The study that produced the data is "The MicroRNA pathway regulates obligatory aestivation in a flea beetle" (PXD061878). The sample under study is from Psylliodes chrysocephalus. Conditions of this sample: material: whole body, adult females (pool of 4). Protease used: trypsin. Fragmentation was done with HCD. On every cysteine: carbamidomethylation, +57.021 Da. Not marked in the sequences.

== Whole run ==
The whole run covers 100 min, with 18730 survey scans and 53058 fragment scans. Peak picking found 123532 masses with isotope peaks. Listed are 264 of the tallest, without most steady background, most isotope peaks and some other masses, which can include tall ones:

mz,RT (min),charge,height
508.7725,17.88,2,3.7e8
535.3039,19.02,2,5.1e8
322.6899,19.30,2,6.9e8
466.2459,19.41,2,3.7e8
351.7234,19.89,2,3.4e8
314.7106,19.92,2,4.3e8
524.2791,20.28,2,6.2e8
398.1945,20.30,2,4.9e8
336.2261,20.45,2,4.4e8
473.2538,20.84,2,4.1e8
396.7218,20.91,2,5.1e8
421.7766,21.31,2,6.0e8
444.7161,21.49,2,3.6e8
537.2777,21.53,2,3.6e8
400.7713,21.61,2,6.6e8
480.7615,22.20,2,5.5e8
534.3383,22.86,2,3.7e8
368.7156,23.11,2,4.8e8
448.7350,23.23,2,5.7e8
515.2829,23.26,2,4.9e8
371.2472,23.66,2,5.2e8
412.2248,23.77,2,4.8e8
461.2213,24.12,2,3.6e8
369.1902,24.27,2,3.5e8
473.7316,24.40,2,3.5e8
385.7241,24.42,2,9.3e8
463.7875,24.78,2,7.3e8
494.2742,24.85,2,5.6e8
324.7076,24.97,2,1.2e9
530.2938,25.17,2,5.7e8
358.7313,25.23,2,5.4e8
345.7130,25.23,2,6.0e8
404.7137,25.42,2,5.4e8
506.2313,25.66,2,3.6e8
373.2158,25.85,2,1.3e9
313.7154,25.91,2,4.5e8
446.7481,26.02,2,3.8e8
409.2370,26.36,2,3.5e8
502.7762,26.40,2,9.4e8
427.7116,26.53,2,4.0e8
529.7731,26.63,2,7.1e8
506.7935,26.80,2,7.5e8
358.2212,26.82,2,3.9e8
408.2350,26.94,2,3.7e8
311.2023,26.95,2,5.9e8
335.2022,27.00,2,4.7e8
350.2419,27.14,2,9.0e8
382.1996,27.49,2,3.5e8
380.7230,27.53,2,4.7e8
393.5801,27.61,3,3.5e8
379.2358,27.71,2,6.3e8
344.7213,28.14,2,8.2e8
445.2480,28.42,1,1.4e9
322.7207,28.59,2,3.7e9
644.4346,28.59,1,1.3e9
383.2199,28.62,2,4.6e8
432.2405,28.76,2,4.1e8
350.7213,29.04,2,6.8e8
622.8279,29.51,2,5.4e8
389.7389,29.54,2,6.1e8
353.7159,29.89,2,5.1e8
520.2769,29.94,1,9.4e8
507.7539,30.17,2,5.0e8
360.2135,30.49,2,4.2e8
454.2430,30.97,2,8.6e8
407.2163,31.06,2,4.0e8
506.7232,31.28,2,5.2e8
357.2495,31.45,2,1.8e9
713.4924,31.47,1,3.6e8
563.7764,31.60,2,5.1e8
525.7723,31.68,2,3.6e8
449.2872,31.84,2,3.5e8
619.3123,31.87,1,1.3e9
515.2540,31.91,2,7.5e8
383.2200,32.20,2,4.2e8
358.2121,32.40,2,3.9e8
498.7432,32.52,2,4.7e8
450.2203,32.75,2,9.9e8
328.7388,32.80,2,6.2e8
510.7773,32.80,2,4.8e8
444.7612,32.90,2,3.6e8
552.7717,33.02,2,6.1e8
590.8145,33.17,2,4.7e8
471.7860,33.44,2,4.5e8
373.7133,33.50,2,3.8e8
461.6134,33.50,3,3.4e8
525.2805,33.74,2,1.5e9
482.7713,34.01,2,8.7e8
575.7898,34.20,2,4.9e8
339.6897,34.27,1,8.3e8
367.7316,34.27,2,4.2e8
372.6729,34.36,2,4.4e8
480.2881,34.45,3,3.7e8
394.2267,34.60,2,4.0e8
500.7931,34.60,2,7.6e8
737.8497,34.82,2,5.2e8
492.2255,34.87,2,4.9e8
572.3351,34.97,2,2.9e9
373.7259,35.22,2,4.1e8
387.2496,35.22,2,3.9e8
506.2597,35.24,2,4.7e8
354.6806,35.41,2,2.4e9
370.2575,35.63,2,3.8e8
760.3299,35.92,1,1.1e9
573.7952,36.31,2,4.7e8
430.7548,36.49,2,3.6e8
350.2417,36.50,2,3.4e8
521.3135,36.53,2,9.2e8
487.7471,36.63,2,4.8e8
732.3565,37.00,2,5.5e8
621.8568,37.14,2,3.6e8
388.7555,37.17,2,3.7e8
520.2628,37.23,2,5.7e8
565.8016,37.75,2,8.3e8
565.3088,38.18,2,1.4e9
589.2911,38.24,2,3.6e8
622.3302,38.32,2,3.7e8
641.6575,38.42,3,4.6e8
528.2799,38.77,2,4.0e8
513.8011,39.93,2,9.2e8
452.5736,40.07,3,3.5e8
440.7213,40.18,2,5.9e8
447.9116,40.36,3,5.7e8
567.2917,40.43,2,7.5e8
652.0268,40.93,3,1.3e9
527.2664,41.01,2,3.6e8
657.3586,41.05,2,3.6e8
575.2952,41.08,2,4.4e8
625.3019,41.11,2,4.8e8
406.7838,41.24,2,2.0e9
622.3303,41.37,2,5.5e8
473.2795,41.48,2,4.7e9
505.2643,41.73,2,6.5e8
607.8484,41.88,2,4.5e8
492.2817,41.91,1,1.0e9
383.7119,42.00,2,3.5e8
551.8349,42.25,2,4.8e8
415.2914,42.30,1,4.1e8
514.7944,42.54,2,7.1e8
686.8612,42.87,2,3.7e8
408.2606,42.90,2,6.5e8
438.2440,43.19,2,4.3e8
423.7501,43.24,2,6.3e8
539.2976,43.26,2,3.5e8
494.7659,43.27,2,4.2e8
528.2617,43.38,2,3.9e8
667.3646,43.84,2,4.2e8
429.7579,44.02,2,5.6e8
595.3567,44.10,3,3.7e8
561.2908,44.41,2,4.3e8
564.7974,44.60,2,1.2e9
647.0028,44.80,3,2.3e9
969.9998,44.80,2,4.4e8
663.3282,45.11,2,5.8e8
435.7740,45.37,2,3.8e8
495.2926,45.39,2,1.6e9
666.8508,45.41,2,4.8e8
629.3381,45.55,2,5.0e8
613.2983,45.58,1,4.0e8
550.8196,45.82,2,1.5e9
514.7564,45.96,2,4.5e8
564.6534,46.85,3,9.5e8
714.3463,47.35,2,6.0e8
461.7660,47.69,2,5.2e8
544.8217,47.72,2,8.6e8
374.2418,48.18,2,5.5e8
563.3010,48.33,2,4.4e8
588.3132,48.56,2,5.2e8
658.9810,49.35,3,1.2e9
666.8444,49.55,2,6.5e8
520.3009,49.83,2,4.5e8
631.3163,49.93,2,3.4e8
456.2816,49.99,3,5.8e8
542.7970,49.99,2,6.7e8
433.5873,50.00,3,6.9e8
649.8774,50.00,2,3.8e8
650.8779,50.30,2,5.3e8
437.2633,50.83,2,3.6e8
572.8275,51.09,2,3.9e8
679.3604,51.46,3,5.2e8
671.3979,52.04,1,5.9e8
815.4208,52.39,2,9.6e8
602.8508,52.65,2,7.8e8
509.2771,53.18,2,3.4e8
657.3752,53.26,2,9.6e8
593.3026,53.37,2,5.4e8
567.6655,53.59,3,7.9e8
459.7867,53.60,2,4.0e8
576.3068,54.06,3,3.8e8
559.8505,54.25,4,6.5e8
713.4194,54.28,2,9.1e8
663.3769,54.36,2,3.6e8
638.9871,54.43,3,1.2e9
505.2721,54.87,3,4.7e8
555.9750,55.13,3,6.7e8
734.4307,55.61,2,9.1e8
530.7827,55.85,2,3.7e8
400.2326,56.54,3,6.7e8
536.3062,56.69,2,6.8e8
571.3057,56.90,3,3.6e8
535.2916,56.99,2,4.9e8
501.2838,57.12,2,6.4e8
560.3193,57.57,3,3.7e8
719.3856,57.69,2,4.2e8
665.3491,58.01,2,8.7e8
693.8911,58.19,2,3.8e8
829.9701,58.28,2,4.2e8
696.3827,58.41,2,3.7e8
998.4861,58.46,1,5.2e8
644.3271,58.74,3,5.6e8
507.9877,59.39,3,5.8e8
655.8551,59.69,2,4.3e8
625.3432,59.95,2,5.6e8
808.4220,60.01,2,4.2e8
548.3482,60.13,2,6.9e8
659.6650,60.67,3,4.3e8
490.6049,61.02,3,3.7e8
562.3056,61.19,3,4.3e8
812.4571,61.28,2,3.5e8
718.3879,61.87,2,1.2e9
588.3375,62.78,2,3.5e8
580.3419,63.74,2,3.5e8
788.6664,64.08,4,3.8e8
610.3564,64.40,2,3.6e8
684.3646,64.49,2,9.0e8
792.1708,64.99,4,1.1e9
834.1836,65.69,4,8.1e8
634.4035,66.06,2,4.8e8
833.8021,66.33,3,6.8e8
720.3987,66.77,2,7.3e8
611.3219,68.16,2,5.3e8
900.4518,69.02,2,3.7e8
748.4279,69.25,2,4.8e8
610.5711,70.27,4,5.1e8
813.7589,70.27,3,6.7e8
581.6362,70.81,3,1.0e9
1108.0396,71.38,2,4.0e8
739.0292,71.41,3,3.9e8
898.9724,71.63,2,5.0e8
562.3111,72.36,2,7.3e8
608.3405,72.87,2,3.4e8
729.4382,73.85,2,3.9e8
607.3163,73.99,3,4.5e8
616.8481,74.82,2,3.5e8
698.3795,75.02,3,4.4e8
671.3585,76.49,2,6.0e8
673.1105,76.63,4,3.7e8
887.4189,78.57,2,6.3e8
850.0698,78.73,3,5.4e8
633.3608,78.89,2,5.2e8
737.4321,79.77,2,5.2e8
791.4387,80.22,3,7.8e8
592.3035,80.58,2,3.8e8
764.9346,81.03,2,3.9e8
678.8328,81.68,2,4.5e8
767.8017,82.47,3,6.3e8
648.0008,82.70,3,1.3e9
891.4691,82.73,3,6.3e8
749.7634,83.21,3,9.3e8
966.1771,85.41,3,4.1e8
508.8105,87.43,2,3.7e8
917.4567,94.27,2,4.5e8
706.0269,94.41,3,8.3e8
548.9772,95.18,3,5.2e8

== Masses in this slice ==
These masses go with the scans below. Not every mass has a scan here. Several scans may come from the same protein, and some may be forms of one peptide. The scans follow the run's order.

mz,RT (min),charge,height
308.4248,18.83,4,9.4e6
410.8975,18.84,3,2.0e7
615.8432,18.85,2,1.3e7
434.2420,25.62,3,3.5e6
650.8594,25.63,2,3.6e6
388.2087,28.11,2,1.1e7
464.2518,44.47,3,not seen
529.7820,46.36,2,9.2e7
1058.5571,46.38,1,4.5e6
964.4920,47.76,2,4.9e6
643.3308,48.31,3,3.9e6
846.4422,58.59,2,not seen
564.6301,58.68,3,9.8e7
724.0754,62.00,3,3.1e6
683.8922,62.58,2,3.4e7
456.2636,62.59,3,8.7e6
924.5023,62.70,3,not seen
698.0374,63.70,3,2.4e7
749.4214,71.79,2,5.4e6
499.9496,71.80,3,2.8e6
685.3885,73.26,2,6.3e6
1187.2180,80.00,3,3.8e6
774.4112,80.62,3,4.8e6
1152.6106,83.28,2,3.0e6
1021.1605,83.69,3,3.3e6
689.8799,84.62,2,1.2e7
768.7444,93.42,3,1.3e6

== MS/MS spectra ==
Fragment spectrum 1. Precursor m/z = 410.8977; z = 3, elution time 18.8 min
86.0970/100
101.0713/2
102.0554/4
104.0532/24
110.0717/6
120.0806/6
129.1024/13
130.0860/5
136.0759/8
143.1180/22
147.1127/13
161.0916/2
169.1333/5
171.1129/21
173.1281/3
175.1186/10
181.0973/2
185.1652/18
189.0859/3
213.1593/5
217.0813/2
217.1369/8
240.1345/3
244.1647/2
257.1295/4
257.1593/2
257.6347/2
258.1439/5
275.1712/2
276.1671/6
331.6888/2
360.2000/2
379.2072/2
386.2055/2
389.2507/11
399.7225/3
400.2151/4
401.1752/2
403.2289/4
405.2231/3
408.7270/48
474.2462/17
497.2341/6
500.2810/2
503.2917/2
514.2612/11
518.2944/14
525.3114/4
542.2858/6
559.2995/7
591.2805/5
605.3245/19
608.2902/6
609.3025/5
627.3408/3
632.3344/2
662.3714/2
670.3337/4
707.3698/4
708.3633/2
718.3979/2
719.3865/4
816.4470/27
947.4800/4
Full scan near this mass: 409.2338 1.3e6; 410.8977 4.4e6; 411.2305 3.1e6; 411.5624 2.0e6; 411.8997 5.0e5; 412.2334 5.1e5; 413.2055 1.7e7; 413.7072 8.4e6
Proposed peptides:
* IGIMPGHIHQK	firm
From: Succinate--CoA ligase [ADP/GDP-forming] subunit alpha, mitochondrial (PSYICH_LOCUS4634, A0A9P0GB49)
Peak assignments: 86.0970 [imm(L/I)], 408.7270 [y7++], 816.4470 [y7], 104.0532 [imm(M)], 143.1180 [a2], 171.1129 [b2], 474.2462 [y8++], 129.1024 [y1-H2O], 147.1127 [y1], 559.2995 [y10++], 110.0717 [imm(H)], 542.2858 [PGHIH internal], 258.1439 [y2-NH3], 130.0860 [y1-NH3], 719.3865 [y6], 400.2151 [y7-NH3++], 947.4800 [y8], 525.3114 [y4], 405.2231 [prec-NH3+++], 257.1593 [y2-H2O], 379.2072 [IHQ internal], 101.0713 [imm(Q)], 275.1712 [y2], 331.6888 [y5++], 662.3714 [y5], 360.2000 [y6++]

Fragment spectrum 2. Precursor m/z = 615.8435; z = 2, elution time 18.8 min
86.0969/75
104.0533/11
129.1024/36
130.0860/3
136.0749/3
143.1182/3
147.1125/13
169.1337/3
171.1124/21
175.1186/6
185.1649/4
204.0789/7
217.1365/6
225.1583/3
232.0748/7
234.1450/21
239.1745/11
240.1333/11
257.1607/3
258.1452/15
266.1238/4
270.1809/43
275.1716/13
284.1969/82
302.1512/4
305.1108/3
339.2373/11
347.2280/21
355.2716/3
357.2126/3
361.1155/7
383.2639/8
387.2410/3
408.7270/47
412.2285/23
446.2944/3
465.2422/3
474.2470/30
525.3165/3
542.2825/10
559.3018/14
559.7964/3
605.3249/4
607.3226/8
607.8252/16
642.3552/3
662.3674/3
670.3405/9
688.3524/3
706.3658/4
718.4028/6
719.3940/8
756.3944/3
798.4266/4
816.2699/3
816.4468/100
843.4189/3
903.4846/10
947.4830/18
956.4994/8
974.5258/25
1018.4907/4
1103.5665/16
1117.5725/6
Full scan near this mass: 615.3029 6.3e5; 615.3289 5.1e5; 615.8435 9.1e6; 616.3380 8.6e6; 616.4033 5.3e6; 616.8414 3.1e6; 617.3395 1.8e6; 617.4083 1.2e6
Same neutral mass as scan 1, in a different charge state and at about the same time. Recurring here: scan 1's y4, y5, y6, y7, y7++, y8, y8++ and y10++.
Proposed peptides:
* IGIMPGHIHQK	firm
From: Succinate--CoA ligase [ADP/GDP-forming] subunit alpha, mitochondrial (PSYICH_LOCUS4634, A0A9P0GB49)
Peak assignments: 816.4468 [y7], 284.1969 [b3], 86.0969 [imm(L/I)], 408.7270 [y7++], 129.1024 [y1-H2O], 474.2470 [y8++], 412.2285 [y3], 171.1124 [b2], 947.4830 [y8], 258.1452 [y2-NH3], 559.3018 [y10++], 275.1716 [y2], 147.1125 [y1], 104.0533 [imm(M)], 542.2825 [PGHIH internal], 670.3405 [PGHIHQ internal], 607.3226 [prec-NH3++], 719.3940 [y6], 956.4994 [b9], 706.3658 [b7], 266.1238 [HQ internal], 302.1512 [GIM internal], 525.3165 [y4], 257.1607 [y2-H2O], 130.0860 [y1-NH3], 143.1182 [a2], 688.3524 [b7-H2O], 662.3674 [y5]
Probable co-eluting peptide: KEAGQLSELTR (2+, m/z 616.34): 175.1186 [y1], 605.3249 [y5], 843.4189 [b8], 903.4846 [y8], 974.5258 [y9], 1103.5665 [y10]

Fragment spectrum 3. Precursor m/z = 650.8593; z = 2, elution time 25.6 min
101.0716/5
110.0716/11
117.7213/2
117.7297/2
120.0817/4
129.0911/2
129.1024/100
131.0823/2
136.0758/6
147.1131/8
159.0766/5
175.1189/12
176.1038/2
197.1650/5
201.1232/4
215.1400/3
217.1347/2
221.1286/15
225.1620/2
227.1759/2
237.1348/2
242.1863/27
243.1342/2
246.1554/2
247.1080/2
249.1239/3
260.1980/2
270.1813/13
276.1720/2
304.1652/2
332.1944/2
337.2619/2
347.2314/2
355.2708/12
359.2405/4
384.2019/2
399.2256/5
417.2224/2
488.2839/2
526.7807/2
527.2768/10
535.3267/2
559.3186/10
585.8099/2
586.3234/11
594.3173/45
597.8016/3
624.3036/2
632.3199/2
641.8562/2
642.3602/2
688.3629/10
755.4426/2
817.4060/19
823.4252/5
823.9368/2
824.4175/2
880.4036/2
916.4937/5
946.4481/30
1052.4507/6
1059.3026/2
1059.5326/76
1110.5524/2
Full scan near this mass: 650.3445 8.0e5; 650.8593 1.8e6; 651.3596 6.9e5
Proposed peptides:
* IKLEEEAEIAR	firm
From: Eukaryotic translation initiation factor 5B (PSYICH_LOCUS5341, A0A9P0GBQ5)
Peak assignments: 1059.5326 [y9], 594.3173 [y10++], 946.4481 [y8], 242.1863 [b2], 817.4060 [y7], 355.2708 [b3], 175.1189 [y1], 559.3186 [y5], 688.3629 [y6], 359.2405 [y3], 215.1400 [LE-CO internal], 337.2619 [b3-H2O], 225.1620 [b2-NH3], 642.3602 [prec-H2O++ iso1], 585.8099 [y10-NH3++], 243.1342 [LE internal], 488.2839 [y4], 641.8562 [prec-H2O++], 246.1554 [y2]

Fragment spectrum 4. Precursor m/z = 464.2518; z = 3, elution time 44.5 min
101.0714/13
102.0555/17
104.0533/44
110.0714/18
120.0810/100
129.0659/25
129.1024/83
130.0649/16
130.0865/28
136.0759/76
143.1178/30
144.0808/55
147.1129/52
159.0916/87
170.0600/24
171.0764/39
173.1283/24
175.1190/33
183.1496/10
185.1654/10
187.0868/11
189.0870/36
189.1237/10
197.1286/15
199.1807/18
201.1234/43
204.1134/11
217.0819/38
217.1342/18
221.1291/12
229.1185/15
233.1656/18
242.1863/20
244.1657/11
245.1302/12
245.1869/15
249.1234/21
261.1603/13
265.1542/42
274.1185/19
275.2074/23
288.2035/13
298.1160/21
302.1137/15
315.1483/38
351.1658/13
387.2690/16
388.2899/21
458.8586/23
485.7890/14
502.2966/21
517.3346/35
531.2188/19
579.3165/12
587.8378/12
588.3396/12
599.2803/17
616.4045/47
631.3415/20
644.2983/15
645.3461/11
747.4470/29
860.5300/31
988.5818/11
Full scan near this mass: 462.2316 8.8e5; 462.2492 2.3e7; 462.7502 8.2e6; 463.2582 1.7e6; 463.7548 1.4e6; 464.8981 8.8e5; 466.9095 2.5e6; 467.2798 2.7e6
Proposed peptides:
* TDWQLMVELKK	firm
From: Eukaryotic translation initiation factor 5B (PSYICH_LOCUS5341, A0A9P0GBQ5)
Peak assignments: 159.0916 [imm(W)], 129.1024 [y1-H2O], 147.1129 [y1], 616.4045 [y5], 104.0533 [imm(M)], 217.0819 [b2], 189.0870 [a2], 517.3346 [y4], 860.5300 [y7], 747.4470 [y6], 130.0865 [y1-NH3], 275.2074 [y2], 388.2899 [y3], 531.2188 [b4], 102.0555 [imm(E)], 644.2983 [b5], 485.7890 [y8-H2O++], 101.0714 [imm(Q)], 579.3165 [y9-NH3++], 588.3396 [y9++ iso1], 587.8378 [y9++], 645.3461 [y10++], 988.5818 [y8]

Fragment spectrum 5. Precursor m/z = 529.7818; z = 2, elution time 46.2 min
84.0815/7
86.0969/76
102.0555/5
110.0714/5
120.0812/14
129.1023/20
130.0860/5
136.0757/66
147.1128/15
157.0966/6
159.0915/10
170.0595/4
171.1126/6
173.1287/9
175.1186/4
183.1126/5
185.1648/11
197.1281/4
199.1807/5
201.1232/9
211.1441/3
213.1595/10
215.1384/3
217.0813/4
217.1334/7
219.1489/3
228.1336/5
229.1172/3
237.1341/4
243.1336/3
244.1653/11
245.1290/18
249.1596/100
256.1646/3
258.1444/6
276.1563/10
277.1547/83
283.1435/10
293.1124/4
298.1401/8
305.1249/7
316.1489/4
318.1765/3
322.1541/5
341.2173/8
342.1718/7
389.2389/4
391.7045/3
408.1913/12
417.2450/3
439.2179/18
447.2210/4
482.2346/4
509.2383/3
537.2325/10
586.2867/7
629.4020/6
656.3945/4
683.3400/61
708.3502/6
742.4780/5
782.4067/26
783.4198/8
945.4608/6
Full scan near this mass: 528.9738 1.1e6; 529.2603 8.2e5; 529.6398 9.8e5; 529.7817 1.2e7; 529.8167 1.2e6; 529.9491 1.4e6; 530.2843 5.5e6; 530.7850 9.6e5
Proposed peptides:
* LYVPFYEK	firm
From: Nucleosome assembly protein 1-like 1 (PSYICH_LOCUS3152, A0A9P0G8K8)
Peak assignments: 249.1596 [a2], 277.1547 [b2], 86.0969 [imm(L/I)], 136.0757 [imm(Y)], 683.3400 [y5], 782.4067 [y6], 129.1023 [y1-H2O], 439.2179 [y3], 245.1290 [PF internal], 147.1128 [y1], 120.0812 [imm(F)], 408.1913 [PFY internal], 537.2325 [PFYE internal], 276.1563 [y2], 586.2867 [y4], 342.1718 [y5++], 84.0815 [imm(K-NH3)], 217.1334 [PF-CO internal], 258.1444 [y2-H2O], 102.0555 [imm(E)], 130.0860 [y1-NH3], 197.1281 [VP internal], 293.1124 [YE internal], 391.7045 [y6++]

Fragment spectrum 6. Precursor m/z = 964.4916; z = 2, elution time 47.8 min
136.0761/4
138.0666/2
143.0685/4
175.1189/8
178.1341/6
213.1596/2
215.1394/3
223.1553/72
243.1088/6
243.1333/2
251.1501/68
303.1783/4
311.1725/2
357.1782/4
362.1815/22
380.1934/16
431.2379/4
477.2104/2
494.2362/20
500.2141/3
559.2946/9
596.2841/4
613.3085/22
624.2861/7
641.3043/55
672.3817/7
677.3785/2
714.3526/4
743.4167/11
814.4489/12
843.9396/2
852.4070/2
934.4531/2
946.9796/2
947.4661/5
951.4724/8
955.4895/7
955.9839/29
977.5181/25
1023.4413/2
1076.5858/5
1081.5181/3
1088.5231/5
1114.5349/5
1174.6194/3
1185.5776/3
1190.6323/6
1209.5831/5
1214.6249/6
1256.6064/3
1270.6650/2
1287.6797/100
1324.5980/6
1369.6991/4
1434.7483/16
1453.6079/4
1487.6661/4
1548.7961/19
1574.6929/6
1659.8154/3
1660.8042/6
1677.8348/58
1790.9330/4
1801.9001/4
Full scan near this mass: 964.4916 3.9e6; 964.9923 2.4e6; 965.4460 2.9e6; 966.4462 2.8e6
Proposed peptides:
* HIENFPNVYAALQQQR	firm
From: Nucleosome assembly protein 1-like 1 (PSYICH_LOCUS3152, A0A9P0G8K8)
Peak assignments: 1287.6797 [y11], 223.1553 [a2], 251.1501 [b2], 1677.8348 [y14], 641.3043 [b5], 955.9839 [prec-NH3++], 977.5181 [y8], 362.1815 [b3-H2O], 613.3085 [a5], 494.2362 [b4], 1548.7961 [y13], 380.1934 [b3], 1434.7483 [y12], 814.4489 [y7], 743.4167 [y6], 559.2946 [y4], 175.1189 [y1], 951.4724 [b8], 955.4895 [prec-H2O++], 624.2861 [b5-NH3], 672.3817 [y5], 1190.6323 [y10], 1660.8042 [y14-NH3], 1076.5858 [y9], 1114.5349 [b9], 431.2379 [y3], 1790.9330 [y15], 303.1783 [y2], 1369.6991 [b12], 136.0761 [imm(Y)], 357.1782 [IEN internal], 215.1394 [IE-CO internal], 1659.8154 [y14-H2O], 1185.5776 [b10], 1256.6064 [b11], 852.4070 [b7], 477.2104 [b4-NH3], 1270.6650 [y11-NH3], 934.4531 [b8-NH3], 243.1333 [IE internal], 311.1725 [PNV internal]
Probable co-eluting peptide: ANGLSYDGAESLQNTFDK (2+, m/z 965.45): 243.1088 [b3], 1081.5181 [y9], 1209.5831 [y11], 1324.5980 [y12], 1487.6661 [y13], 1574.6929 [y14]

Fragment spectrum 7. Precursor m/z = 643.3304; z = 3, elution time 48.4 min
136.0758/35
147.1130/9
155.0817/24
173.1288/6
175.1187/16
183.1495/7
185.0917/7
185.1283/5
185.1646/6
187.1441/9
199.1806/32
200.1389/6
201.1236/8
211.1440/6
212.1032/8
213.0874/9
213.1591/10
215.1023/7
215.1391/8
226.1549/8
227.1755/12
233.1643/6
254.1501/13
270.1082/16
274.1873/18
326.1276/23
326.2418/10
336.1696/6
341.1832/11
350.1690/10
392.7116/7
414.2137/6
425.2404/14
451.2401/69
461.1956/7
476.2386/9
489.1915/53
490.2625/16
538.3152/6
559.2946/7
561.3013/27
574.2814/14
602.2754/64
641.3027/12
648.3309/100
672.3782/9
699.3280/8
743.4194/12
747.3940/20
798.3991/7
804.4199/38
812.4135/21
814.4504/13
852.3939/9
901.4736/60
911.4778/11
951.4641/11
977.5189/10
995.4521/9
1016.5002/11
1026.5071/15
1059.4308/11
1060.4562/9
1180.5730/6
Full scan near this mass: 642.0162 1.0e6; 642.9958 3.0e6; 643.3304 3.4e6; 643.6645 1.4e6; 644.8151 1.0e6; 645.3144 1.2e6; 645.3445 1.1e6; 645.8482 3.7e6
The same neutral mass as scan 6, at another charge. Recurring here: that scan's b7, b8, y1, y4, y5, y6, y7 and y8.
Proposed peptides:
* HIENFPNVYAALQQQR	good
From: Nucleosome assembly protein 1-like 1 (PSYICH_LOCUS3152, A0A9P0G8K8)
Peak assignments: 136.0758 [imm(Y)], 175.1187 [y1], 814.4504 [y7], 743.4194 [y6], 641.3027 [b5], 951.4641 [b8], 977.5189 [y8], 672.3782 [y5], 852.3939 [b7], 476.2386 [b8++], 559.2946 [y4], 414.2137 [y3-NH3]
Probable co-eluting peptide: GMHYIPLVDPGVSASEVR (3+, m/z 643.00): 274.1873 [y2], 326.1276 [b3], 489.1915 [b4], 490.2625 [y4], 561.3013 [y5], 602.2754 [b5], 648.3309 [y6], 699.3280 [b6], 747.3940 [y7], 804.4199 [y8], 812.4135 [b7], 901.4736 [y9], 911.4778 [b8], 1016.5002 [y10], 1026.5071 [b9], 1180.5730 [b11]

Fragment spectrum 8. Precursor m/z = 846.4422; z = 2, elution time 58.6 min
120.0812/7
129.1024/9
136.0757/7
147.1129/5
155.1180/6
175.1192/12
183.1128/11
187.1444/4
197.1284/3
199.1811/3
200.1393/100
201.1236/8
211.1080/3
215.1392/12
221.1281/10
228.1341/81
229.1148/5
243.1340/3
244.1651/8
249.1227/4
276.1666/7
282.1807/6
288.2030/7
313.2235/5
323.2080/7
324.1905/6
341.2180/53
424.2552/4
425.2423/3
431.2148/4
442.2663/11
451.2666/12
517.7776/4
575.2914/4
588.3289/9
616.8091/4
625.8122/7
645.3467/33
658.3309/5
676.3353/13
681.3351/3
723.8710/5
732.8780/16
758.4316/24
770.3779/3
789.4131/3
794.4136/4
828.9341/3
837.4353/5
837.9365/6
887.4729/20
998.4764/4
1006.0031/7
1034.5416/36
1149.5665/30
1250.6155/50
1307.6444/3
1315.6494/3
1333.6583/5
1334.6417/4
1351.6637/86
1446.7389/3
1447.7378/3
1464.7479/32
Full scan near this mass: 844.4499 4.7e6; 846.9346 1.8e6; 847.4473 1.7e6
Proposed peptides:
* NLLTTDFEIGHYIR	firm
From: Nucleosome assembly protein 1-like 1 (PSYICH_LOCUS3152, A0A9P0G8K8)
Peak assignments: 200.1393 [a2], 1351.6637 [y11], 228.1341 [b2], 341.2180 [b3], 1250.6155 [y10], 1034.5416 [y8], 645.3467 [y5], 1464.7479 [y12], 1149.5665 [y9], 758.4316 [y6], 887.4729 [y7], 732.8780 [y12++], 676.3353 [y11++], 175.1192 [y1], 451.2666 [y3], 215.1392 [LT internal], 442.2663 [b4], 588.3289 [y4], 625.8122 [y10++], 288.2030 [y2], 323.2080 [b3-H2O], 120.0812 [imm(F)], 136.0757 [imm(Y)], 837.9365 [prec-H2O++ iso1], 324.1905 [b3-NH3], 837.4353 [prec-H2O++], 313.2235 [a3], 1333.6583 [y11-H2O], 723.8710 [y12-H2O++], 424.2552 [b4-H2O], 431.2148 [LTTD internal], 1334.6417 [y11-NH3], 616.8091 [y10-H2O++], 187.1444 [LT-CO internal], 575.2914 [y9++], 517.7776 [y8++], 243.1340 [EI internal], 1447.7378 [y12-H2O iso1], 425.2423 [b4-NH3], 1446.7389 [y12-H2O], 211.1080 [b2-NH3], 789.4131 [y13++], 197.1284 [LT-H2O internal]

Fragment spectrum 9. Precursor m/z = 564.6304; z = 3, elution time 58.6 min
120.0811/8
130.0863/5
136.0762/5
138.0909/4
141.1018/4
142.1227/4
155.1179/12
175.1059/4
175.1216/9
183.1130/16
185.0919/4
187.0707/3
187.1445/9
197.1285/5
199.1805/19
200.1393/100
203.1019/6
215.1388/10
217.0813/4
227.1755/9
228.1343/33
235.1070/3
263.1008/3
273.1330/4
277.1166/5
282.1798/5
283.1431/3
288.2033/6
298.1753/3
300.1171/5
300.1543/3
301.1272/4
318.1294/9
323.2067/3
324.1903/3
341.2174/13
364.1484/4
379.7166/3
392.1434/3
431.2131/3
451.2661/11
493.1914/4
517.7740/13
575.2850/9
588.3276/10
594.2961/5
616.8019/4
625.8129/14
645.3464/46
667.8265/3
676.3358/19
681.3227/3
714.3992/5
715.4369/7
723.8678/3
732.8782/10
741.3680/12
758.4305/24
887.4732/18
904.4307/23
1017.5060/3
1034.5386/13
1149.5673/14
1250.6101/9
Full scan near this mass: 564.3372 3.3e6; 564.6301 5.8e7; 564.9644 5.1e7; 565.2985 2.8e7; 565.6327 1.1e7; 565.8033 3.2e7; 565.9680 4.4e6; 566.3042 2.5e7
Same neutral mass as scan 8, in a different charge state and at about the same time. Recurring here: that scan's y8, y8++, y9, y9++, y10, y10++, y11++ and y12++.
Proposed peptides:
* NLLTTDFEIGHYIR	firm
From: Nucleosome assembly protein 1-like 1 (PSYICH_LOCUS3152, A0A9P0G8K8)
Peak assignments: 200.1393 [a2], 645.3464 [y5], 228.1343 [b2], 758.4305 [y6], 676.3358 [y11++], 199.1805 [LL-CO internal], 887.4732 [y7], 625.8129 [y10++], 1149.5673 [y9], 341.2174 [b3], 517.7740 [y8++], 1034.5386 [y8], 451.2661 [y3], 732.8782 [y12++], 215.1388 [LT internal], 588.3276 [y4], 1250.6101 [y10], 575.2850 [y9++], 318.1294 [TTD internal], 227.1755 [LL internal], 187.1445 [LT-CO internal], 175.1216 [y1], 120.0811 [imm(F)], 203.1019 [TT internal], 288.2033 [y2], 277.1166 [FE internal], 300.1171 [TTD-H2O internal], 197.1285 [LT-H2O internal], 136.0762 [imm(Y)], 493.1914 [TDFE internal], 301.1272 [HY internal], 273.1330 [HY-CO internal], 175.1059 [TT-CO internal], 616.8019 [y10-H2O++], 185.0919 [TT-H2O internal], 217.0813 [TD internal], 364.1484 [TDF internal], 300.1543 [EIG internal], 379.7166 [y6++], 263.1008 [DF internal], 324.1903 [b3-NH3], 323.2067 [b3-H2O], 392.1434 [DFE internal], 723.8678 [y12-H2O++], 431.2131 [LTTD internal], 235.1070 [DF-CO internal], 667.8265 [y11-NH3++], 1017.5060 [y8-NH3]

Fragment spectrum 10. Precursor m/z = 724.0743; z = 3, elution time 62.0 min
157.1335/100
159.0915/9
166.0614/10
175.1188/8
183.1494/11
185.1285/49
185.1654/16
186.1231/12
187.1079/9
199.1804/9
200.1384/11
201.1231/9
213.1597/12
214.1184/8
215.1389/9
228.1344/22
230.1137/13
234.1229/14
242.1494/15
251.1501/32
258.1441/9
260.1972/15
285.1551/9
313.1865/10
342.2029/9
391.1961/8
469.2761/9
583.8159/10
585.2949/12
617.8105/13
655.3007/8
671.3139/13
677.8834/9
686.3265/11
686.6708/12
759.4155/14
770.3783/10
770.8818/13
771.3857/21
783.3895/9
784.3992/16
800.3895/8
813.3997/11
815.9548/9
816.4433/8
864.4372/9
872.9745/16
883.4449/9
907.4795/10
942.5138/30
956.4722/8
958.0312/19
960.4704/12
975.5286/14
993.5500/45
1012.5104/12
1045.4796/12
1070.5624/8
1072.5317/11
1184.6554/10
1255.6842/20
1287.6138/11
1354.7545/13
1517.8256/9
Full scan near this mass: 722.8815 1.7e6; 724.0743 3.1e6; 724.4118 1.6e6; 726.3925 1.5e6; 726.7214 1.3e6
Proposed peptides:
* AIAGLNLYVANKPDEIDIIK	firm
From: Eukaryotic translation initiation factor 5B (PSYICH_LOCUS5341, A0A9P0GBQ5)
Peak assignments: 157.1335 [a2], 185.1285 [b2], 993.5500 [y18++], 942.5138 [y8], 228.1344 [LN internal], 1255.6842 [y11], 958.0312 [y17++], 872.9745 [y15++], 242.1494 [IAG internal], 260.1972 [y2], 759.4155 [y13++], 1354.7545 [y12], 200.1384 [LN-CO internal], 313.1865 [b4], 1184.6554 [y10], 1517.8256 [y13], 285.1551 [GLN internal], 677.8834 [y12++], 342.2029 [IDI internal], 815.9548 [y14++], 391.1961 [NLY internal]

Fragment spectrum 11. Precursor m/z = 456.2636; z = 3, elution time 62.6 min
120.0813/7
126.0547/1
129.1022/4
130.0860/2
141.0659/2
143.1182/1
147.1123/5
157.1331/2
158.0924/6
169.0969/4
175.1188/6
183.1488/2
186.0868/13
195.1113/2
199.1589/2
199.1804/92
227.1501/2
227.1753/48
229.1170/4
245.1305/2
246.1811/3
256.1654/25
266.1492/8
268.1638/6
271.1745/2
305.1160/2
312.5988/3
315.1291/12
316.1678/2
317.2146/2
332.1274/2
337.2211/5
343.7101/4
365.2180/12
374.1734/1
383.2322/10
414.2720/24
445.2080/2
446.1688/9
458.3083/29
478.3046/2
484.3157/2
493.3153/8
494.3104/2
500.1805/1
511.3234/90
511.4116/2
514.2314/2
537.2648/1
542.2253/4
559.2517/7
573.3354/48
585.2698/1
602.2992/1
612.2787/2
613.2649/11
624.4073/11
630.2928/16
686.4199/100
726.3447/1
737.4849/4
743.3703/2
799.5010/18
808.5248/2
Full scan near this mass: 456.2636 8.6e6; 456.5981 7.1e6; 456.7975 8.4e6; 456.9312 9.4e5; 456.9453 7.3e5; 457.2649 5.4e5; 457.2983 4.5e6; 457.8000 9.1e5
Proposed peptides:
* NAEMLALLPPAVK	firm
From: Nucleosome assembly protein 1-like 1 (PSYICH_LOCUS3152, A0A9P0G8K8)
Peak assignments: 511.3234 [y5], 256.1654 [y5++], 414.2720 [y4], 630.2928 [b6], 186.0868 [b2], 365.2180 [PPAV internal], 315.1291 [b3], 624.4073 [y6], 613.2649 [b6-NH3], 446.1688 [b4], 266.1492 [PPA internal], 559.2517 [b5], 158.0924 [a2], 268.1638 [PAV internal], 147.1123 [y1], 737.4849 [y7], 129.1022 [y1-H2O], 542.2253 [b5-NH3], 246.1811 [y2], 332.1274 [AEM internal], 130.0860 [y1-NH3], 808.5248 [y8], 316.1678 [MLA internal], 317.2146 [y3], 445.2080 [AEML internal], 612.2787 [b6-H2O], 743.3703 [b7], 726.3447 [b7-NH3], 374.1734 [EML internal], 602.2992 [a6]

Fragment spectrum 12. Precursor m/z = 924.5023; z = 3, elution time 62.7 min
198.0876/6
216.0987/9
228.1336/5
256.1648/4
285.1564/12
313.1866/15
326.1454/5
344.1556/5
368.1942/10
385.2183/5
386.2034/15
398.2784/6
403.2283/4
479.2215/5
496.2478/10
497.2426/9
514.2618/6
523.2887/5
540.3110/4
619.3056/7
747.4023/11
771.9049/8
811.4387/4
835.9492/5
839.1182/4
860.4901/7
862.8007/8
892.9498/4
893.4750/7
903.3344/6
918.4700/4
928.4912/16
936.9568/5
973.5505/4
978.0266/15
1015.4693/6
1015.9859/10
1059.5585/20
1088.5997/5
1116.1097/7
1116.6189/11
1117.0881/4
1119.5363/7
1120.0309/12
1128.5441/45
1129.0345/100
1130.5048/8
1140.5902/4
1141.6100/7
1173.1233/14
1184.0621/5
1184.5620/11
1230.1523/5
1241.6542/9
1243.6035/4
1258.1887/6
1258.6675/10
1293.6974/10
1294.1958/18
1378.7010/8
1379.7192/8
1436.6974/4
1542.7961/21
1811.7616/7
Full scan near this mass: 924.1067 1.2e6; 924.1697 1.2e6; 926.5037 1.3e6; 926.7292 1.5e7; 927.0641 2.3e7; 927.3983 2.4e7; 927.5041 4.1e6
Proposed peptides:
* AIAGLNLYVANKPDEIDIIKEEVSR at M+1	good
From: Eukaryotic translation initiation factor 5B (PSYICH_LOCUS5341, A0A9P0GBQ5)
Peak assignments: 1542.7961 [y13], 1059.5585 [y18++], 1294.1958 [y23++ iso1], 928.4912 [y16++], 978.0266 [y17++], 313.1866 [b4], 1173.1233 [y20++], 285.1564 [GLN internal], 747.4023 [y6], 1116.6189 [y19++ iso1], 1293.6974 [y23++], 862.8007 [y23+++], 771.9049 [y13++], 619.3056 [y5], 860.4901 [y7], 1116.1097 [y19++], 1258.1887 [y22++], 835.9492 [y14++], 1088.5997 [y9], 523.2887 [b6-NH3], 973.5505 [y8], 839.1182 [y22+++], 256.1648 [b3], 540.3110 [b6]

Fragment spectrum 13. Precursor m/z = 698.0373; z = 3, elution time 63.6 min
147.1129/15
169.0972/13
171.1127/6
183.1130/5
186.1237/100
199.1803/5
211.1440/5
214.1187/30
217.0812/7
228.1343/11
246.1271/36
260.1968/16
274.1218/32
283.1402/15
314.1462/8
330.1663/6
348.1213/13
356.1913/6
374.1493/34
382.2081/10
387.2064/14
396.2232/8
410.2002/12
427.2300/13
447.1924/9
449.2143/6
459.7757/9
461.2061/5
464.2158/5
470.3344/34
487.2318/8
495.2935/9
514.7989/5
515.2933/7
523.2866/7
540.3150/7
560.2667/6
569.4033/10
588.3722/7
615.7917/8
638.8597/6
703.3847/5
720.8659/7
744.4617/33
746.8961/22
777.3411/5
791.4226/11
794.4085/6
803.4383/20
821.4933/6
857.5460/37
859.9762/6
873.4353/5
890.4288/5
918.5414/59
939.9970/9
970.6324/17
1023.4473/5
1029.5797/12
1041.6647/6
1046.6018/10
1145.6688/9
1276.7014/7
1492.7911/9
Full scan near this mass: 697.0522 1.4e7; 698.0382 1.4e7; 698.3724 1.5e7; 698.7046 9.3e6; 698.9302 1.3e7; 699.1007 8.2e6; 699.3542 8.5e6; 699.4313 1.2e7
Proposed peptides:
* NVCLLSEMVQPHDVPILK	firm
From: Nucleosome assembly protein 1-like 1 (PSYICH_LOCUS3152, A0A9P0G8K8)
Peak assignments: 186.1237 [a2], 918.5414 [y8], 246.1271 [CL-CO internal], 374.1493 [b3], 470.3344 [y4], 274.1218 [CL internal], 214.1187 [b2], 746.8961 [y13++], 803.4383 [y14++], 260.1968 [y2], 147.1129 [y1], 387.2064 [CLL internal], 348.1213 [SEM internal], 1029.5797 [y9-NH3], 228.1343 [VQ internal], 569.4033 [y5], 1046.6018 [y9], 939.9970 [y16++], 1145.6688 [y10], 1492.7911 [y13], 459.7757 [y8++], 447.1924 [SEMV internal], 487.2318 [b4], 217.0812 [SE internal], 515.2933 [y9-NH3++], 1276.7014 [y11], 859.9762 [y15++], 821.4933 [y7], 449.2143 [PHDV internal], 330.1663 [LSE internal], 638.8597 [y11++], 703.3847 [y12++], 211.1440 [PI internal], 514.7989 [y9-H2O++], 461.2061 [LSEM internal]
Probable co-eluting peptide: LGANAILGVSLAVAK (2+, m/z 698.93): 171.1127 [b2], 356.1913 [b4], 427.2300 [b5], 540.3150 [b6], 588.3722 [y6], 744.4617 [y8], 857.5460 [y9], 970.6324 [y10], 1041.6647 [y11]

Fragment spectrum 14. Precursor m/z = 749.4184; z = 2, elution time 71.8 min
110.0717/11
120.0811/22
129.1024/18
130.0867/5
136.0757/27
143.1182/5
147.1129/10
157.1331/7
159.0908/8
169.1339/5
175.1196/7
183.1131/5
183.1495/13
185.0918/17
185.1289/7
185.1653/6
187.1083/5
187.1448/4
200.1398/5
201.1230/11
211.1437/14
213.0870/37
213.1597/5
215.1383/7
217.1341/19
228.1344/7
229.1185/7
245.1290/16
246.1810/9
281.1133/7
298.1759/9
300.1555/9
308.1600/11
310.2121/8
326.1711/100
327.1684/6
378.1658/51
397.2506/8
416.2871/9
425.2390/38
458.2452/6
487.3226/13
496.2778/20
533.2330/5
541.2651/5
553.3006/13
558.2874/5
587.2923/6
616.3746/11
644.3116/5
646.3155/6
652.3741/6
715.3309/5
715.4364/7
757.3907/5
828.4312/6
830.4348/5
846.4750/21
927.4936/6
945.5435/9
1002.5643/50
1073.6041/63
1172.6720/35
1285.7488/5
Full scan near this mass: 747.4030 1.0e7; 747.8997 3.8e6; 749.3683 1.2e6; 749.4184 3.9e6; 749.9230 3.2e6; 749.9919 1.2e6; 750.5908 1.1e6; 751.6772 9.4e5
Proposed peptides:
* DPIVAGVMVEAGIVK	firm
From: Eukaryotic translation initiation factor 5B (PSYICH_LOCUS5341, A0A9P0GBQ5)
Peak assignments: 326.1711 [b3], 1073.6041 [y11], 1002.5643 [y10], 425.2390 [b4], 213.0870 [b2], 1172.6720 [y12], 846.4750 [y8], 496.2778 [b5], 129.1024 [y1-H2O], 185.0918 [a2], 211.1437 [PI internal], 183.1495 [PI-CO internal], 487.3226 [y5], 553.3006 [b6], 308.1600 [b3-H2O], 201.1230 [VE-CO internal], 147.1129 [y1], 945.5435 [y9], 298.1759 [a3], 416.2871 [y4], 300.1555 [VEA internal], 246.1810 [y2], 310.2121 [PIV internal], 715.4364 [y7], 228.1344 [VAG internal], 229.1185 [VE internal], 185.1653 [IV-CO internal], 1285.7488 [y13], 130.0867 [y1-NH3], 213.1597 [IV internal]

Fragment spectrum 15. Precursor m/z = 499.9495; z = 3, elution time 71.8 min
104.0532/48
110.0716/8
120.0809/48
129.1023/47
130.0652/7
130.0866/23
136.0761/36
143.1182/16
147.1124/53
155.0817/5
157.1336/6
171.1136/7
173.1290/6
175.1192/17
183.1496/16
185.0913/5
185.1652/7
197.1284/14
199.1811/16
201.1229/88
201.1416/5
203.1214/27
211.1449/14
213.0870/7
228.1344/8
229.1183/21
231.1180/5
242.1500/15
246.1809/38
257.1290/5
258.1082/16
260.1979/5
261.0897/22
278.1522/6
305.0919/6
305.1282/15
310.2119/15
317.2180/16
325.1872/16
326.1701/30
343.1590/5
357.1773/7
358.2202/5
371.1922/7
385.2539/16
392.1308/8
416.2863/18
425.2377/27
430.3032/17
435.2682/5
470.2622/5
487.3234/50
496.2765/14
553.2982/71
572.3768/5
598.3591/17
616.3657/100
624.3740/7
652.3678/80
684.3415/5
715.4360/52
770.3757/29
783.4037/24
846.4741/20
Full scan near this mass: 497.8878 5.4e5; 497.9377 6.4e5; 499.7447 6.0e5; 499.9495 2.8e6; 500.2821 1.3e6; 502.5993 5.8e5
Same neutral mass as scan 14, at another charge and at about the same time. Shared peaks include that scan's b5, b6, y1, y2, y4, y5, y7 and y8.
Proposed peptides:
* DPIVAGVMVEAGIVK	firm
From: Eukaryotic translation initiation factor 5B (PSYICH_LOCUS5341, A0A9P0GBQ5)
Peak assignments: 616.3657 [y6], 201.1229 [VE-CO internal], 652.3678 [b7], 553.2982 [b6], 147.1124 [y1], 715.4360 [y7], 487.3234 [y5], 104.0532 [imm(M)], 129.1023 [y1-H2O], 246.1809 [y2], 326.1701 [b3], 203.1214 [VM-CO internal], 425.2377 [b4], 783.4037 [b8], 130.0866 [y1-NH3], 229.1183 [VE internal], 846.4741 [y8], 416.2863 [y4], 598.3591 [y6-H2O], 143.1182 [VA-CO internal], 183.1496 [PI-CO internal], 258.1082 [EAG internal], 310.2119 [PIV internal], 242.1500 [AGI internal], 211.1449 [PI internal], 496.2765 [b5], 228.1344 [VAG internal], 357.1773 [VEAG internal], 624.3740 [a7], 371.1922 [EAGI internal], 171.1136 [VA internal], 213.0870 [b2], 231.1180 [VM internal], 185.0913 [a2], 358.2202 [y7++]

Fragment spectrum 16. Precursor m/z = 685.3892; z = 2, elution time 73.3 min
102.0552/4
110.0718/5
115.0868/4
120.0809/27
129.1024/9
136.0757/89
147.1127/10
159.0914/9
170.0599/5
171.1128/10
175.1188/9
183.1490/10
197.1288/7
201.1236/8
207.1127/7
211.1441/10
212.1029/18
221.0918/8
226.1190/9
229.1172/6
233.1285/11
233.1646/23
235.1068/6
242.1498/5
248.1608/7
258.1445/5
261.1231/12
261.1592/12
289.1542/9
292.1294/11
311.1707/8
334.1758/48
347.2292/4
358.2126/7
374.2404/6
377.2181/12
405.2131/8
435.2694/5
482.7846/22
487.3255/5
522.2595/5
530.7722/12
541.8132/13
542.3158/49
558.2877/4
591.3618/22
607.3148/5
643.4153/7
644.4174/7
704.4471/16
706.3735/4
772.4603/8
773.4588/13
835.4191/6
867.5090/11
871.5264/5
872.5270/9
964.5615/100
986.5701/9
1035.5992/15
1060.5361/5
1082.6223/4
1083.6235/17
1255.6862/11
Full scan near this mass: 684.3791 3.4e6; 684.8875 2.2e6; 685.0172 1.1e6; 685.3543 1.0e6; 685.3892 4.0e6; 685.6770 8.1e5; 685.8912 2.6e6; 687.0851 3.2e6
Proposed peptides:
* IGYAPYLGVFLR at M+1	firm
From: Nuclear pore complex protein Nup155 (PSYICH_LOCUS5869, A0A9P0CU75)
Peak assignments: 964.5615 [y8], 136.0757 [imm(Y)], 334.1758 [b3], 120.0809 [imm(F)], 233.1646 [FL-CO internal], 482.7846 [y8++], 591.3618 [y5], 704.4471 [y6], 1035.5992 [y9], 261.1231 [PY internal], 377.2181 [a4], 261.1592 [FL internal], 867.5090 [y7], 233.1285 [PY-CO internal], 292.1294 [GYA internal], 1255.6862 [y11], 171.1128 [b2], 175.1188 [y1], 405.2131 [b4], 221.0918 [GY internal], 207.1127 [YA-CO internal], 235.1068 [YA internal], 435.2694 [y3]

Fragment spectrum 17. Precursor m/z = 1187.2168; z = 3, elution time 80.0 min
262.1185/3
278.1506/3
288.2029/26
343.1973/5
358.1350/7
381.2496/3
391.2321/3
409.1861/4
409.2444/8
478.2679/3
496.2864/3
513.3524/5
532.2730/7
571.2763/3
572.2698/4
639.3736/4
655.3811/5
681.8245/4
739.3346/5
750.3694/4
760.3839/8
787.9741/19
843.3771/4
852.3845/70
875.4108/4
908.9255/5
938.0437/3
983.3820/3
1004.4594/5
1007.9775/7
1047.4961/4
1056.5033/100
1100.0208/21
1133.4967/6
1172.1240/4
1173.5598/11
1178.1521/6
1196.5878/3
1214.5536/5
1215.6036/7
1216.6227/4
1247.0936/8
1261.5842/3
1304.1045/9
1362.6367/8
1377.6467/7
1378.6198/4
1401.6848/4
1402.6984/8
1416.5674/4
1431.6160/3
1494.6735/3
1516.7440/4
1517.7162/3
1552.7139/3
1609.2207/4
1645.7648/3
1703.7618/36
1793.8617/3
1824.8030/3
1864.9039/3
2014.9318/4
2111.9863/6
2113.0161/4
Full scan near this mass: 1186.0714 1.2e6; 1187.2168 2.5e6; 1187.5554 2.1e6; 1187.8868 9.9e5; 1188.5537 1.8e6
Proposed peptides:
* TIQNDSFFNFFSPPTIPEDTKEEDLDEDLR	firm
From: Nucleosome assembly protein 1-like 1 (PSYICH_LOCUS3152, A0A9P0G8K8)
Peak assignments: 1056.5033 [y18++], 852.3845 [y14++], 1703.7618 [y14], 288.2029 [y2], 1100.0208 [y19++], 1173.5598 [y20++], 1304.1045 [y22++], 1362.6367 [y11], 760.3839 [y6], 409.2444 [PPTI internal], 1247.0936 [y21++], 532.2730 [y4], 1377.6467 [y23++], 358.1350 [QND internal], 1007.9775 [y17++], 2111.9863 [y18], 1133.4967 [y9], 908.9255 [y15++], 1004.4594 [y8], 1214.5536 [b10], 739.3346 [y12++], 343.1973 [b3], 409.1861 [FFN internal], 1047.4961 [y18-H2O++], 681.8245 [y11++], 875.4108 [y7], 572.2698 [b5], 843.3771 [y14-H2O++], 1609.2207 [y27++], 2014.9318 [y17], 262.1185 [FN internal], 571.2763 [PEDTK internal], 1261.5842 [y10], 1431.6160 [b12-NH3]

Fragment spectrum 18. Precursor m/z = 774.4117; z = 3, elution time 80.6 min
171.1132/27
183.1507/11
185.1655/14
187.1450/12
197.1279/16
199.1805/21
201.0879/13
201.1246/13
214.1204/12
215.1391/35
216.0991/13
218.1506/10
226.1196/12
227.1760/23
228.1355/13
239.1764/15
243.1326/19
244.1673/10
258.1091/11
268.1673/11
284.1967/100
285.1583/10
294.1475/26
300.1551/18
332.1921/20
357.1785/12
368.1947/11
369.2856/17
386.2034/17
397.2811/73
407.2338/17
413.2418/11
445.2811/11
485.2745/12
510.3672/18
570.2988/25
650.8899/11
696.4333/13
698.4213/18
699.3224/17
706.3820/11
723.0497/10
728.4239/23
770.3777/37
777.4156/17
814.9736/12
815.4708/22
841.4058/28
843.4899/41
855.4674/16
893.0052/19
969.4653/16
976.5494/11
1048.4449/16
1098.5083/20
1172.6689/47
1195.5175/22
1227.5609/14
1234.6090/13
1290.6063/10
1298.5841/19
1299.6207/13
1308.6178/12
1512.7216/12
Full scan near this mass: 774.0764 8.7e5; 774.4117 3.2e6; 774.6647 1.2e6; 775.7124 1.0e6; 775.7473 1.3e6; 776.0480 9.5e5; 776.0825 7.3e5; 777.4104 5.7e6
Proposed peptides:
* GIILIGEIGGVAEEQAAEYLM[Oxidation]K at M+1	firm
From: Succinate--CoA ligase [ADP/GDP-forming] subunit alpha, mitochondrial (PSYICH_LOCUS4634, A0A9P0GB49)
Peak assignments: 284.1967 [b3], 397.2811 [b4], 770.3777 [y6], 841.4058 [y7], 171.1132 [b2], 294.1475 [y2], 570.2988 [y4], 1098.5083 [y9], 1298.5841 [y11], 510.3672 [b5], 300.1551 [IGE internal], 777.4156 [y7-CH4SO], 407.2338 [y3], 369.2856 [a4], 699.3224 [y12++], 969.4653 [y8], 1227.5609 [y10], 696.4333 [b7], 228.1355 [IGG internal], 357.1785 [GEIG internal], 214.1204 [GGV internal], 413.2418 [LIGE internal], 706.3820 [y6-CH4SO], 285.1583 [GGVA internal]

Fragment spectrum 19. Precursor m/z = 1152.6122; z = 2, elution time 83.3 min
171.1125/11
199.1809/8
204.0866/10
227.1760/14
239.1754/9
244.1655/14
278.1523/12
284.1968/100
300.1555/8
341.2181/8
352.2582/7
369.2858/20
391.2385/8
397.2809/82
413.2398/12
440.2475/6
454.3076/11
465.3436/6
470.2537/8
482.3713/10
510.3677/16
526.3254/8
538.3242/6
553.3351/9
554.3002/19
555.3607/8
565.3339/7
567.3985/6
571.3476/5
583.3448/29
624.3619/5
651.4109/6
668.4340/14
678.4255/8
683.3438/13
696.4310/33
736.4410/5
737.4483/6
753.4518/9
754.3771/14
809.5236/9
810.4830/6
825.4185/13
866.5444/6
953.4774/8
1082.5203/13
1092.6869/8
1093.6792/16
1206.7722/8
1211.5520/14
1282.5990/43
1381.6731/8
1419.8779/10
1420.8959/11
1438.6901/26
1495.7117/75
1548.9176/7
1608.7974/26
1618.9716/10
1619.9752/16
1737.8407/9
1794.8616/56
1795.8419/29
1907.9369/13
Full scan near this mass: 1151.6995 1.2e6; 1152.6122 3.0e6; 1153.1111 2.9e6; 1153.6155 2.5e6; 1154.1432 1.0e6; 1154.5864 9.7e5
Proposed peptides:
* GIILIGEIGGVAEEQAAEYLMK	firm
From: Succinate--CoA ligase [ADP/GDP-forming] subunit alpha, mitochondrial (PSYICH_LOCUS4634, A0A9P0GB49)
Peak assignments: 284.1968 [b3], 397.2809 [b4], 1495.7117 [y14], 1794.8616 [y17], 1282.5990 [y11], 696.4310 [b7], 1438.6901 [y13], 1608.7974 [y15], 369.2858 [a4], 554.3002 [y4], 510.3677 [b5], 754.3771 [y6], 668.4340 [a7], 227.1760 [II internal], 1211.5520 [y10], 1907.9369 [y18], 1082.5203 [y9], 825.4185 [y7], 683.3438 [y5], 413.2398 [LIGE internal], 278.1523 [y2], 171.1125 [b2], 482.3713 [a5], 1737.8407 [y16], 300.1555 [IGE internal], 1381.6731 [y12], 953.4774 [y8], 199.1809 [II-CO internal], 391.2385 [y3], 678.4255 [b7-H2O], 866.5444 [b9]

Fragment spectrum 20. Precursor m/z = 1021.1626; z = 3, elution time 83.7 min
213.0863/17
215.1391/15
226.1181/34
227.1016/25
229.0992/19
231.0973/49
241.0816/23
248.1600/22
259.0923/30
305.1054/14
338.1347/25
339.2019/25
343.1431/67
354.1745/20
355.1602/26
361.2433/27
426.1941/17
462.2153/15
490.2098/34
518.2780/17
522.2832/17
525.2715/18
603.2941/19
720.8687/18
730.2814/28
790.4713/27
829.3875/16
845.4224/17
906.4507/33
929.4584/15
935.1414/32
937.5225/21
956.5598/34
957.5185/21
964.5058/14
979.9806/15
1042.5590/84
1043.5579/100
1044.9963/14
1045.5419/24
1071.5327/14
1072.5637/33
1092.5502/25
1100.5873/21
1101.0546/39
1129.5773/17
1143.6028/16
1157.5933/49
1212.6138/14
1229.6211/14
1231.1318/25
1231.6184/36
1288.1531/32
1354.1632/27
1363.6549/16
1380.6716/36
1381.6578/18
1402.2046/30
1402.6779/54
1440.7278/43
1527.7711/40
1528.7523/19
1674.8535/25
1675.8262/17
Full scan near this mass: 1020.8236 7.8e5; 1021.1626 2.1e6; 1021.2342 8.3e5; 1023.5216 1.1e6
Proposed peptides:
* EEPMNFILEFHFSPNEYFTNTILTK	firm
From: Nucleosome assembly protein 1-like 1 (PSYICH_LOCUS3152, A0A9P0G8K8)
Peak assignments: 343.1431 [PMN internal], 1157.5933 [y19++], 231.0973 [a2], 1440.7278 [y12], 1527.7711 [y13], 1101.0546 [y18++], 490.2098 [PMNF internal], 906.4507 [y15++], 1288.1531 [y21++], 259.0923 [b2], 1402.2046 [y23++], 730.2814 [b6-H2O], 361.2433 [y3], 790.4713 [y7], 338.1347 [b3-H2O], 1092.5502 [y18-NH3++], 1674.8535 [y14], 1231.1318 [y20++], 241.0816 [b2-H2O], 248.1600 [y2], 937.5225 [y8], 1100.5873 [y9], 603.2941 [PMNFI internal], 720.8687 [y12++], 979.9806 [y16++], 1229.6211 [y10], 1212.6138 [y10-NH3]

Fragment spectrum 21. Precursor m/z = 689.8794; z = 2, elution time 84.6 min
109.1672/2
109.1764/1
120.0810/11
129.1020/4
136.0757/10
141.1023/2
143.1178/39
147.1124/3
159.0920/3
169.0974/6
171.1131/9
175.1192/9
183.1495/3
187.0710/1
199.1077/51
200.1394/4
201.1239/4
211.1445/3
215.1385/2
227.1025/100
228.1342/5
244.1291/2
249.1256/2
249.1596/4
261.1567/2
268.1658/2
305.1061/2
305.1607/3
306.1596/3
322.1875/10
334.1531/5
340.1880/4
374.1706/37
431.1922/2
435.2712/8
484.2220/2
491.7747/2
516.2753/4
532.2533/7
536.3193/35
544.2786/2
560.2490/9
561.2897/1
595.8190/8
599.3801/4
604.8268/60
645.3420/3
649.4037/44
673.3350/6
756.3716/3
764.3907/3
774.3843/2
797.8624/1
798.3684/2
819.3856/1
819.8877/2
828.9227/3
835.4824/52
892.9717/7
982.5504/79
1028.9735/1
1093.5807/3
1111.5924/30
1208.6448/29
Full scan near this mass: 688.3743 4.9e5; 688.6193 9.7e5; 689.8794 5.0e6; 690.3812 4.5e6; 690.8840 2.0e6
Proposed peptides:
* GIPEFWLTIFR	firm
From: Nucleosome assembly protein 1-like 1 (PSYICH_LOCUS3152, A0A9P0G8K8)
Peak assignments: 227.1025 [PE internal], 982.5504 [y7], 604.8268 [y9++], 835.4824 [y6], 199.1077 [PE-CO internal], 649.4037 [y5], 143.1178 [a2], 374.1706 [PEF internal], 536.3193 [y4], 1111.5924 [y8], 1208.6448 [y9], 120.0810 [imm(F)], 322.1875 [y2], 175.1192 [y1], 560.2490 [PEFW internal], 171.1131 [b2], 435.2712 [y3], 595.8190 [y9-H2O++], 673.3350 [PEFWL internal], 334.1531 [FW internal], 340.1880 [IPE internal], 306.1596 [FW-CO internal], 305.1607 [y2-NH3], 183.1495 [IP-CO internal], 211.1445 [IP internal], 159.0920 [imm(W)], 1093.5807 [y8-H2O], 544.2786 [b5], 774.3843 [PEFWLT internal], 215.1385 [LT internal], 268.1658 [b3], 491.7747 [y7++]

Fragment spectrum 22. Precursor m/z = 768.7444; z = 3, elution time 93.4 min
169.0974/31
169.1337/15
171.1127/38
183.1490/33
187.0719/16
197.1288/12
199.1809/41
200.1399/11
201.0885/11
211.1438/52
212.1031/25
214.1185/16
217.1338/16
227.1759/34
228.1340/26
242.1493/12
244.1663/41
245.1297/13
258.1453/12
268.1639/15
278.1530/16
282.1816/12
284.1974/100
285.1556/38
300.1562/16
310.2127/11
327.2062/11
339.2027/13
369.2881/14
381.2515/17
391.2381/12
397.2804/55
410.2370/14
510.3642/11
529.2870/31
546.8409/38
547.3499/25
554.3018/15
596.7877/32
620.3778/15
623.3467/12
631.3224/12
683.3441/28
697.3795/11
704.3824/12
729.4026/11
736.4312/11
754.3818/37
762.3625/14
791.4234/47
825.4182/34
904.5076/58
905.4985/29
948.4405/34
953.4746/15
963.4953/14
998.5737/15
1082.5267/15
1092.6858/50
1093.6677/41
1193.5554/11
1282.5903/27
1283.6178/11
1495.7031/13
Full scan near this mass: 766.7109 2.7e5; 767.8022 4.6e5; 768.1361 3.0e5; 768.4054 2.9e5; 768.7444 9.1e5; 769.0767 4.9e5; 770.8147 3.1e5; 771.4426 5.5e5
Same neutral mass as scan 19, in a different charge state, but 10 min later. Shared peaks include that scan's y4, y5, y6, y7, y8, y9, y11 and y14.
Proposed peptides:
* GIILIGEIGGVAEEQAAEYLMK	firm
From: Succinate--CoA ligase [ADP/GDP-forming] subunit alpha, mitochondrial (PSYICH_LOCUS4634, A0A9P0GB49)
Peak assignments: 284.1974 [b3], 397.2804 [b4], 1093.6677 [b12], 171.1127 [b2], 285.1556 [GGVA internal], 754.3818 [y6], 825.4182 [y7], 683.3441 [y5], 1282.5903 [y11], 228.1340 [IGG internal], 214.1185 [GGV internal], 300.1562 [IGE internal], 278.1530 [y2], 554.3018 [y4], 1082.5267 [y9], 953.4746 [y8], 369.2881 [a4], 1495.7031 [y14], 391.2381 [y3], 510.3642 [b5], 1193.5554 [y10-H2O]

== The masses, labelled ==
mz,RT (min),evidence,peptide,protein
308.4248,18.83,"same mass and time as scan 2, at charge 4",IGIMPGHIHQK,"Succinate--CoA ligase [ADP/GDP-forming] subunit alpha, mitochondrial (A0A9P0GB49)"
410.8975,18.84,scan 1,IGIMPGHIHQK,"Succinate--CoA ligase [ADP/GDP-forming] subunit alpha, mitochondrial (A0A9P0GB49)"
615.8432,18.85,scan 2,IGIMPGHIHQK,"Succinate--CoA ligase [ADP/GDP-forming] subunit alpha, mitochondrial (A0A9P0GB49)"
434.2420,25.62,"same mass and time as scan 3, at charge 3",IKLEEEAEIAR,Eukaryotic translation initiation factor 5B (A0A9P0GBQ5)
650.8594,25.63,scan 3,IKLEEEAEIAR,Eukaryotic translation initiation factor 5B (A0A9P0GBQ5)
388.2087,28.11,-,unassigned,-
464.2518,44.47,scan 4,TDWQLMVELKK,Eukaryotic translation initiation factor 5B (A0A9P0GBQ5)
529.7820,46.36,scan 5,LYVPFYEK,Nucleosome assembly protein 1-like 1 (A0A9P0G8K8)
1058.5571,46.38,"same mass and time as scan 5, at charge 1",LYVPFYEK,Nucleosome assembly protein 1-like 1 (A0A9P0G8K8)
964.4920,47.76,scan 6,HIENFPNVYAALQQQR,Nucleosome assembly protein 1-like 1 (A0A9P0G8K8)
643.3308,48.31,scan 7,HIENFPNVYAALQQQR,Nucleosome assembly protein 1-like 1 (A0A9P0G8K8)
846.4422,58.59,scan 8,NLLTTDFEIGHYIR,Nucleosome assembly protein 1-like 1 (A0A9P0G8K8)
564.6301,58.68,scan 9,NLLTTDFEIGHYIR,Nucleosome assembly protein 1-like 1 (A0A9P0G8K8)
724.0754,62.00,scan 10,AIAGLNLYVANKPDEIDIIK,Eukaryotic translation initiation factor 5B (A0A9P0GBQ5)
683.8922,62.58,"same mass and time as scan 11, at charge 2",NAEMLALLPPAVK,Nucleosome assembly protein 1-like 1 (A0A9P0G8K8)
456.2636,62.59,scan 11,NAEMLALLPPAVK,Nucleosome assembly protein 1-like 1 (A0A9P0G8K8)
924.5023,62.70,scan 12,AIAGLNLYVANKPDEIDIIKEEVSR at M+1,Eukaryotic translation initiation factor 5B (A0A9P0GBQ5)
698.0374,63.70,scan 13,NVCLLSEMVQPHDVPILK,Nucleosome assembly protein 1-like 1 (A0A9P0G8K8)
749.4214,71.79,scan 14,DPIVAGVMVEAGIVK,Eukaryotic translation initiation factor 5B (A0A9P0GBQ5)
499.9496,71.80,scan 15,DPIVAGVMVEAGIVK,Eukaryotic translation initiation factor 5B (A0A9P0GBQ5)
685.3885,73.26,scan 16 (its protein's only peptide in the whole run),IGYAPYLGVFLR at M+1,Nuclear pore complex protein Nup155 (A0A9P0CU75) (rests on one peptide)
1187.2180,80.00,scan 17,TIQNDSFFNFFSPPTIPEDTKEEDLDEDLR,Nucleosome assembly protein 1-like 1 (A0A9P0G8K8)
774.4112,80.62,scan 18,GIILIGEIGGVAEEQAAEYLM[Oxidation]K at M+1,"Succinate--CoA ligase [ADP/GDP-forming] subunit alpha, mitochondrial (A0A9P0GB49)"
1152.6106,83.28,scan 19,GIILIGEIGGVAEEQAAEYLMK,"Succinate--CoA ligase [ADP/GDP-forming] subunit alpha, mitochondrial (A0A9P0GB49)"
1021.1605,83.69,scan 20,EEPMNFILEFHFSPNEYFTNTILTK,Nucleosome assembly protein 1-like 1 (A0A9P0G8K8)
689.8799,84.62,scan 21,GIPEFWLTIFR,Nucleosome assembly protein 1-like 1 (A0A9P0G8K8)
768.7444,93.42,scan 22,GIILIGEIGGVAEEQAAEYLMK,"Succinate--CoA ligase [ADP/GDP-forming] subunit alpha, mitochondrial (A0A9P0GB49)"

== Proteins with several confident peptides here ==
- Scans 1, 2, 18, 19 and 22: 2 peptides of Succinate--CoA ligase [ADP/GDP-forming] subunit alpha, mitochondrial (PSYICH_LOCUS4634, A0A9P0GB49). These scans cover residues 167-177 and 235-256 of its 330 residues.
- Scans 3, 4, 10, 12, 14 and 15: 5 peptides of Eukaryotic translation initiation factor 5B (PSYICH_LOCUS5341, A0A9P0GBQ5). These scans cover residues 317-327, 863-887, 1028-1042 and 1127-1137 of its 1142 residues.
- Scans 5, 6, 7, 8, 9, 11, 13, 17, 20 and 21: 8 peptides of Nucleosome assembly protein 1-like 1 (PSYICH_LOCUS3152, A0A9P0G8K8). These scans cover residues 30-58, 92-99, 148-176, 187-211 and 271-314 of its 372 residues.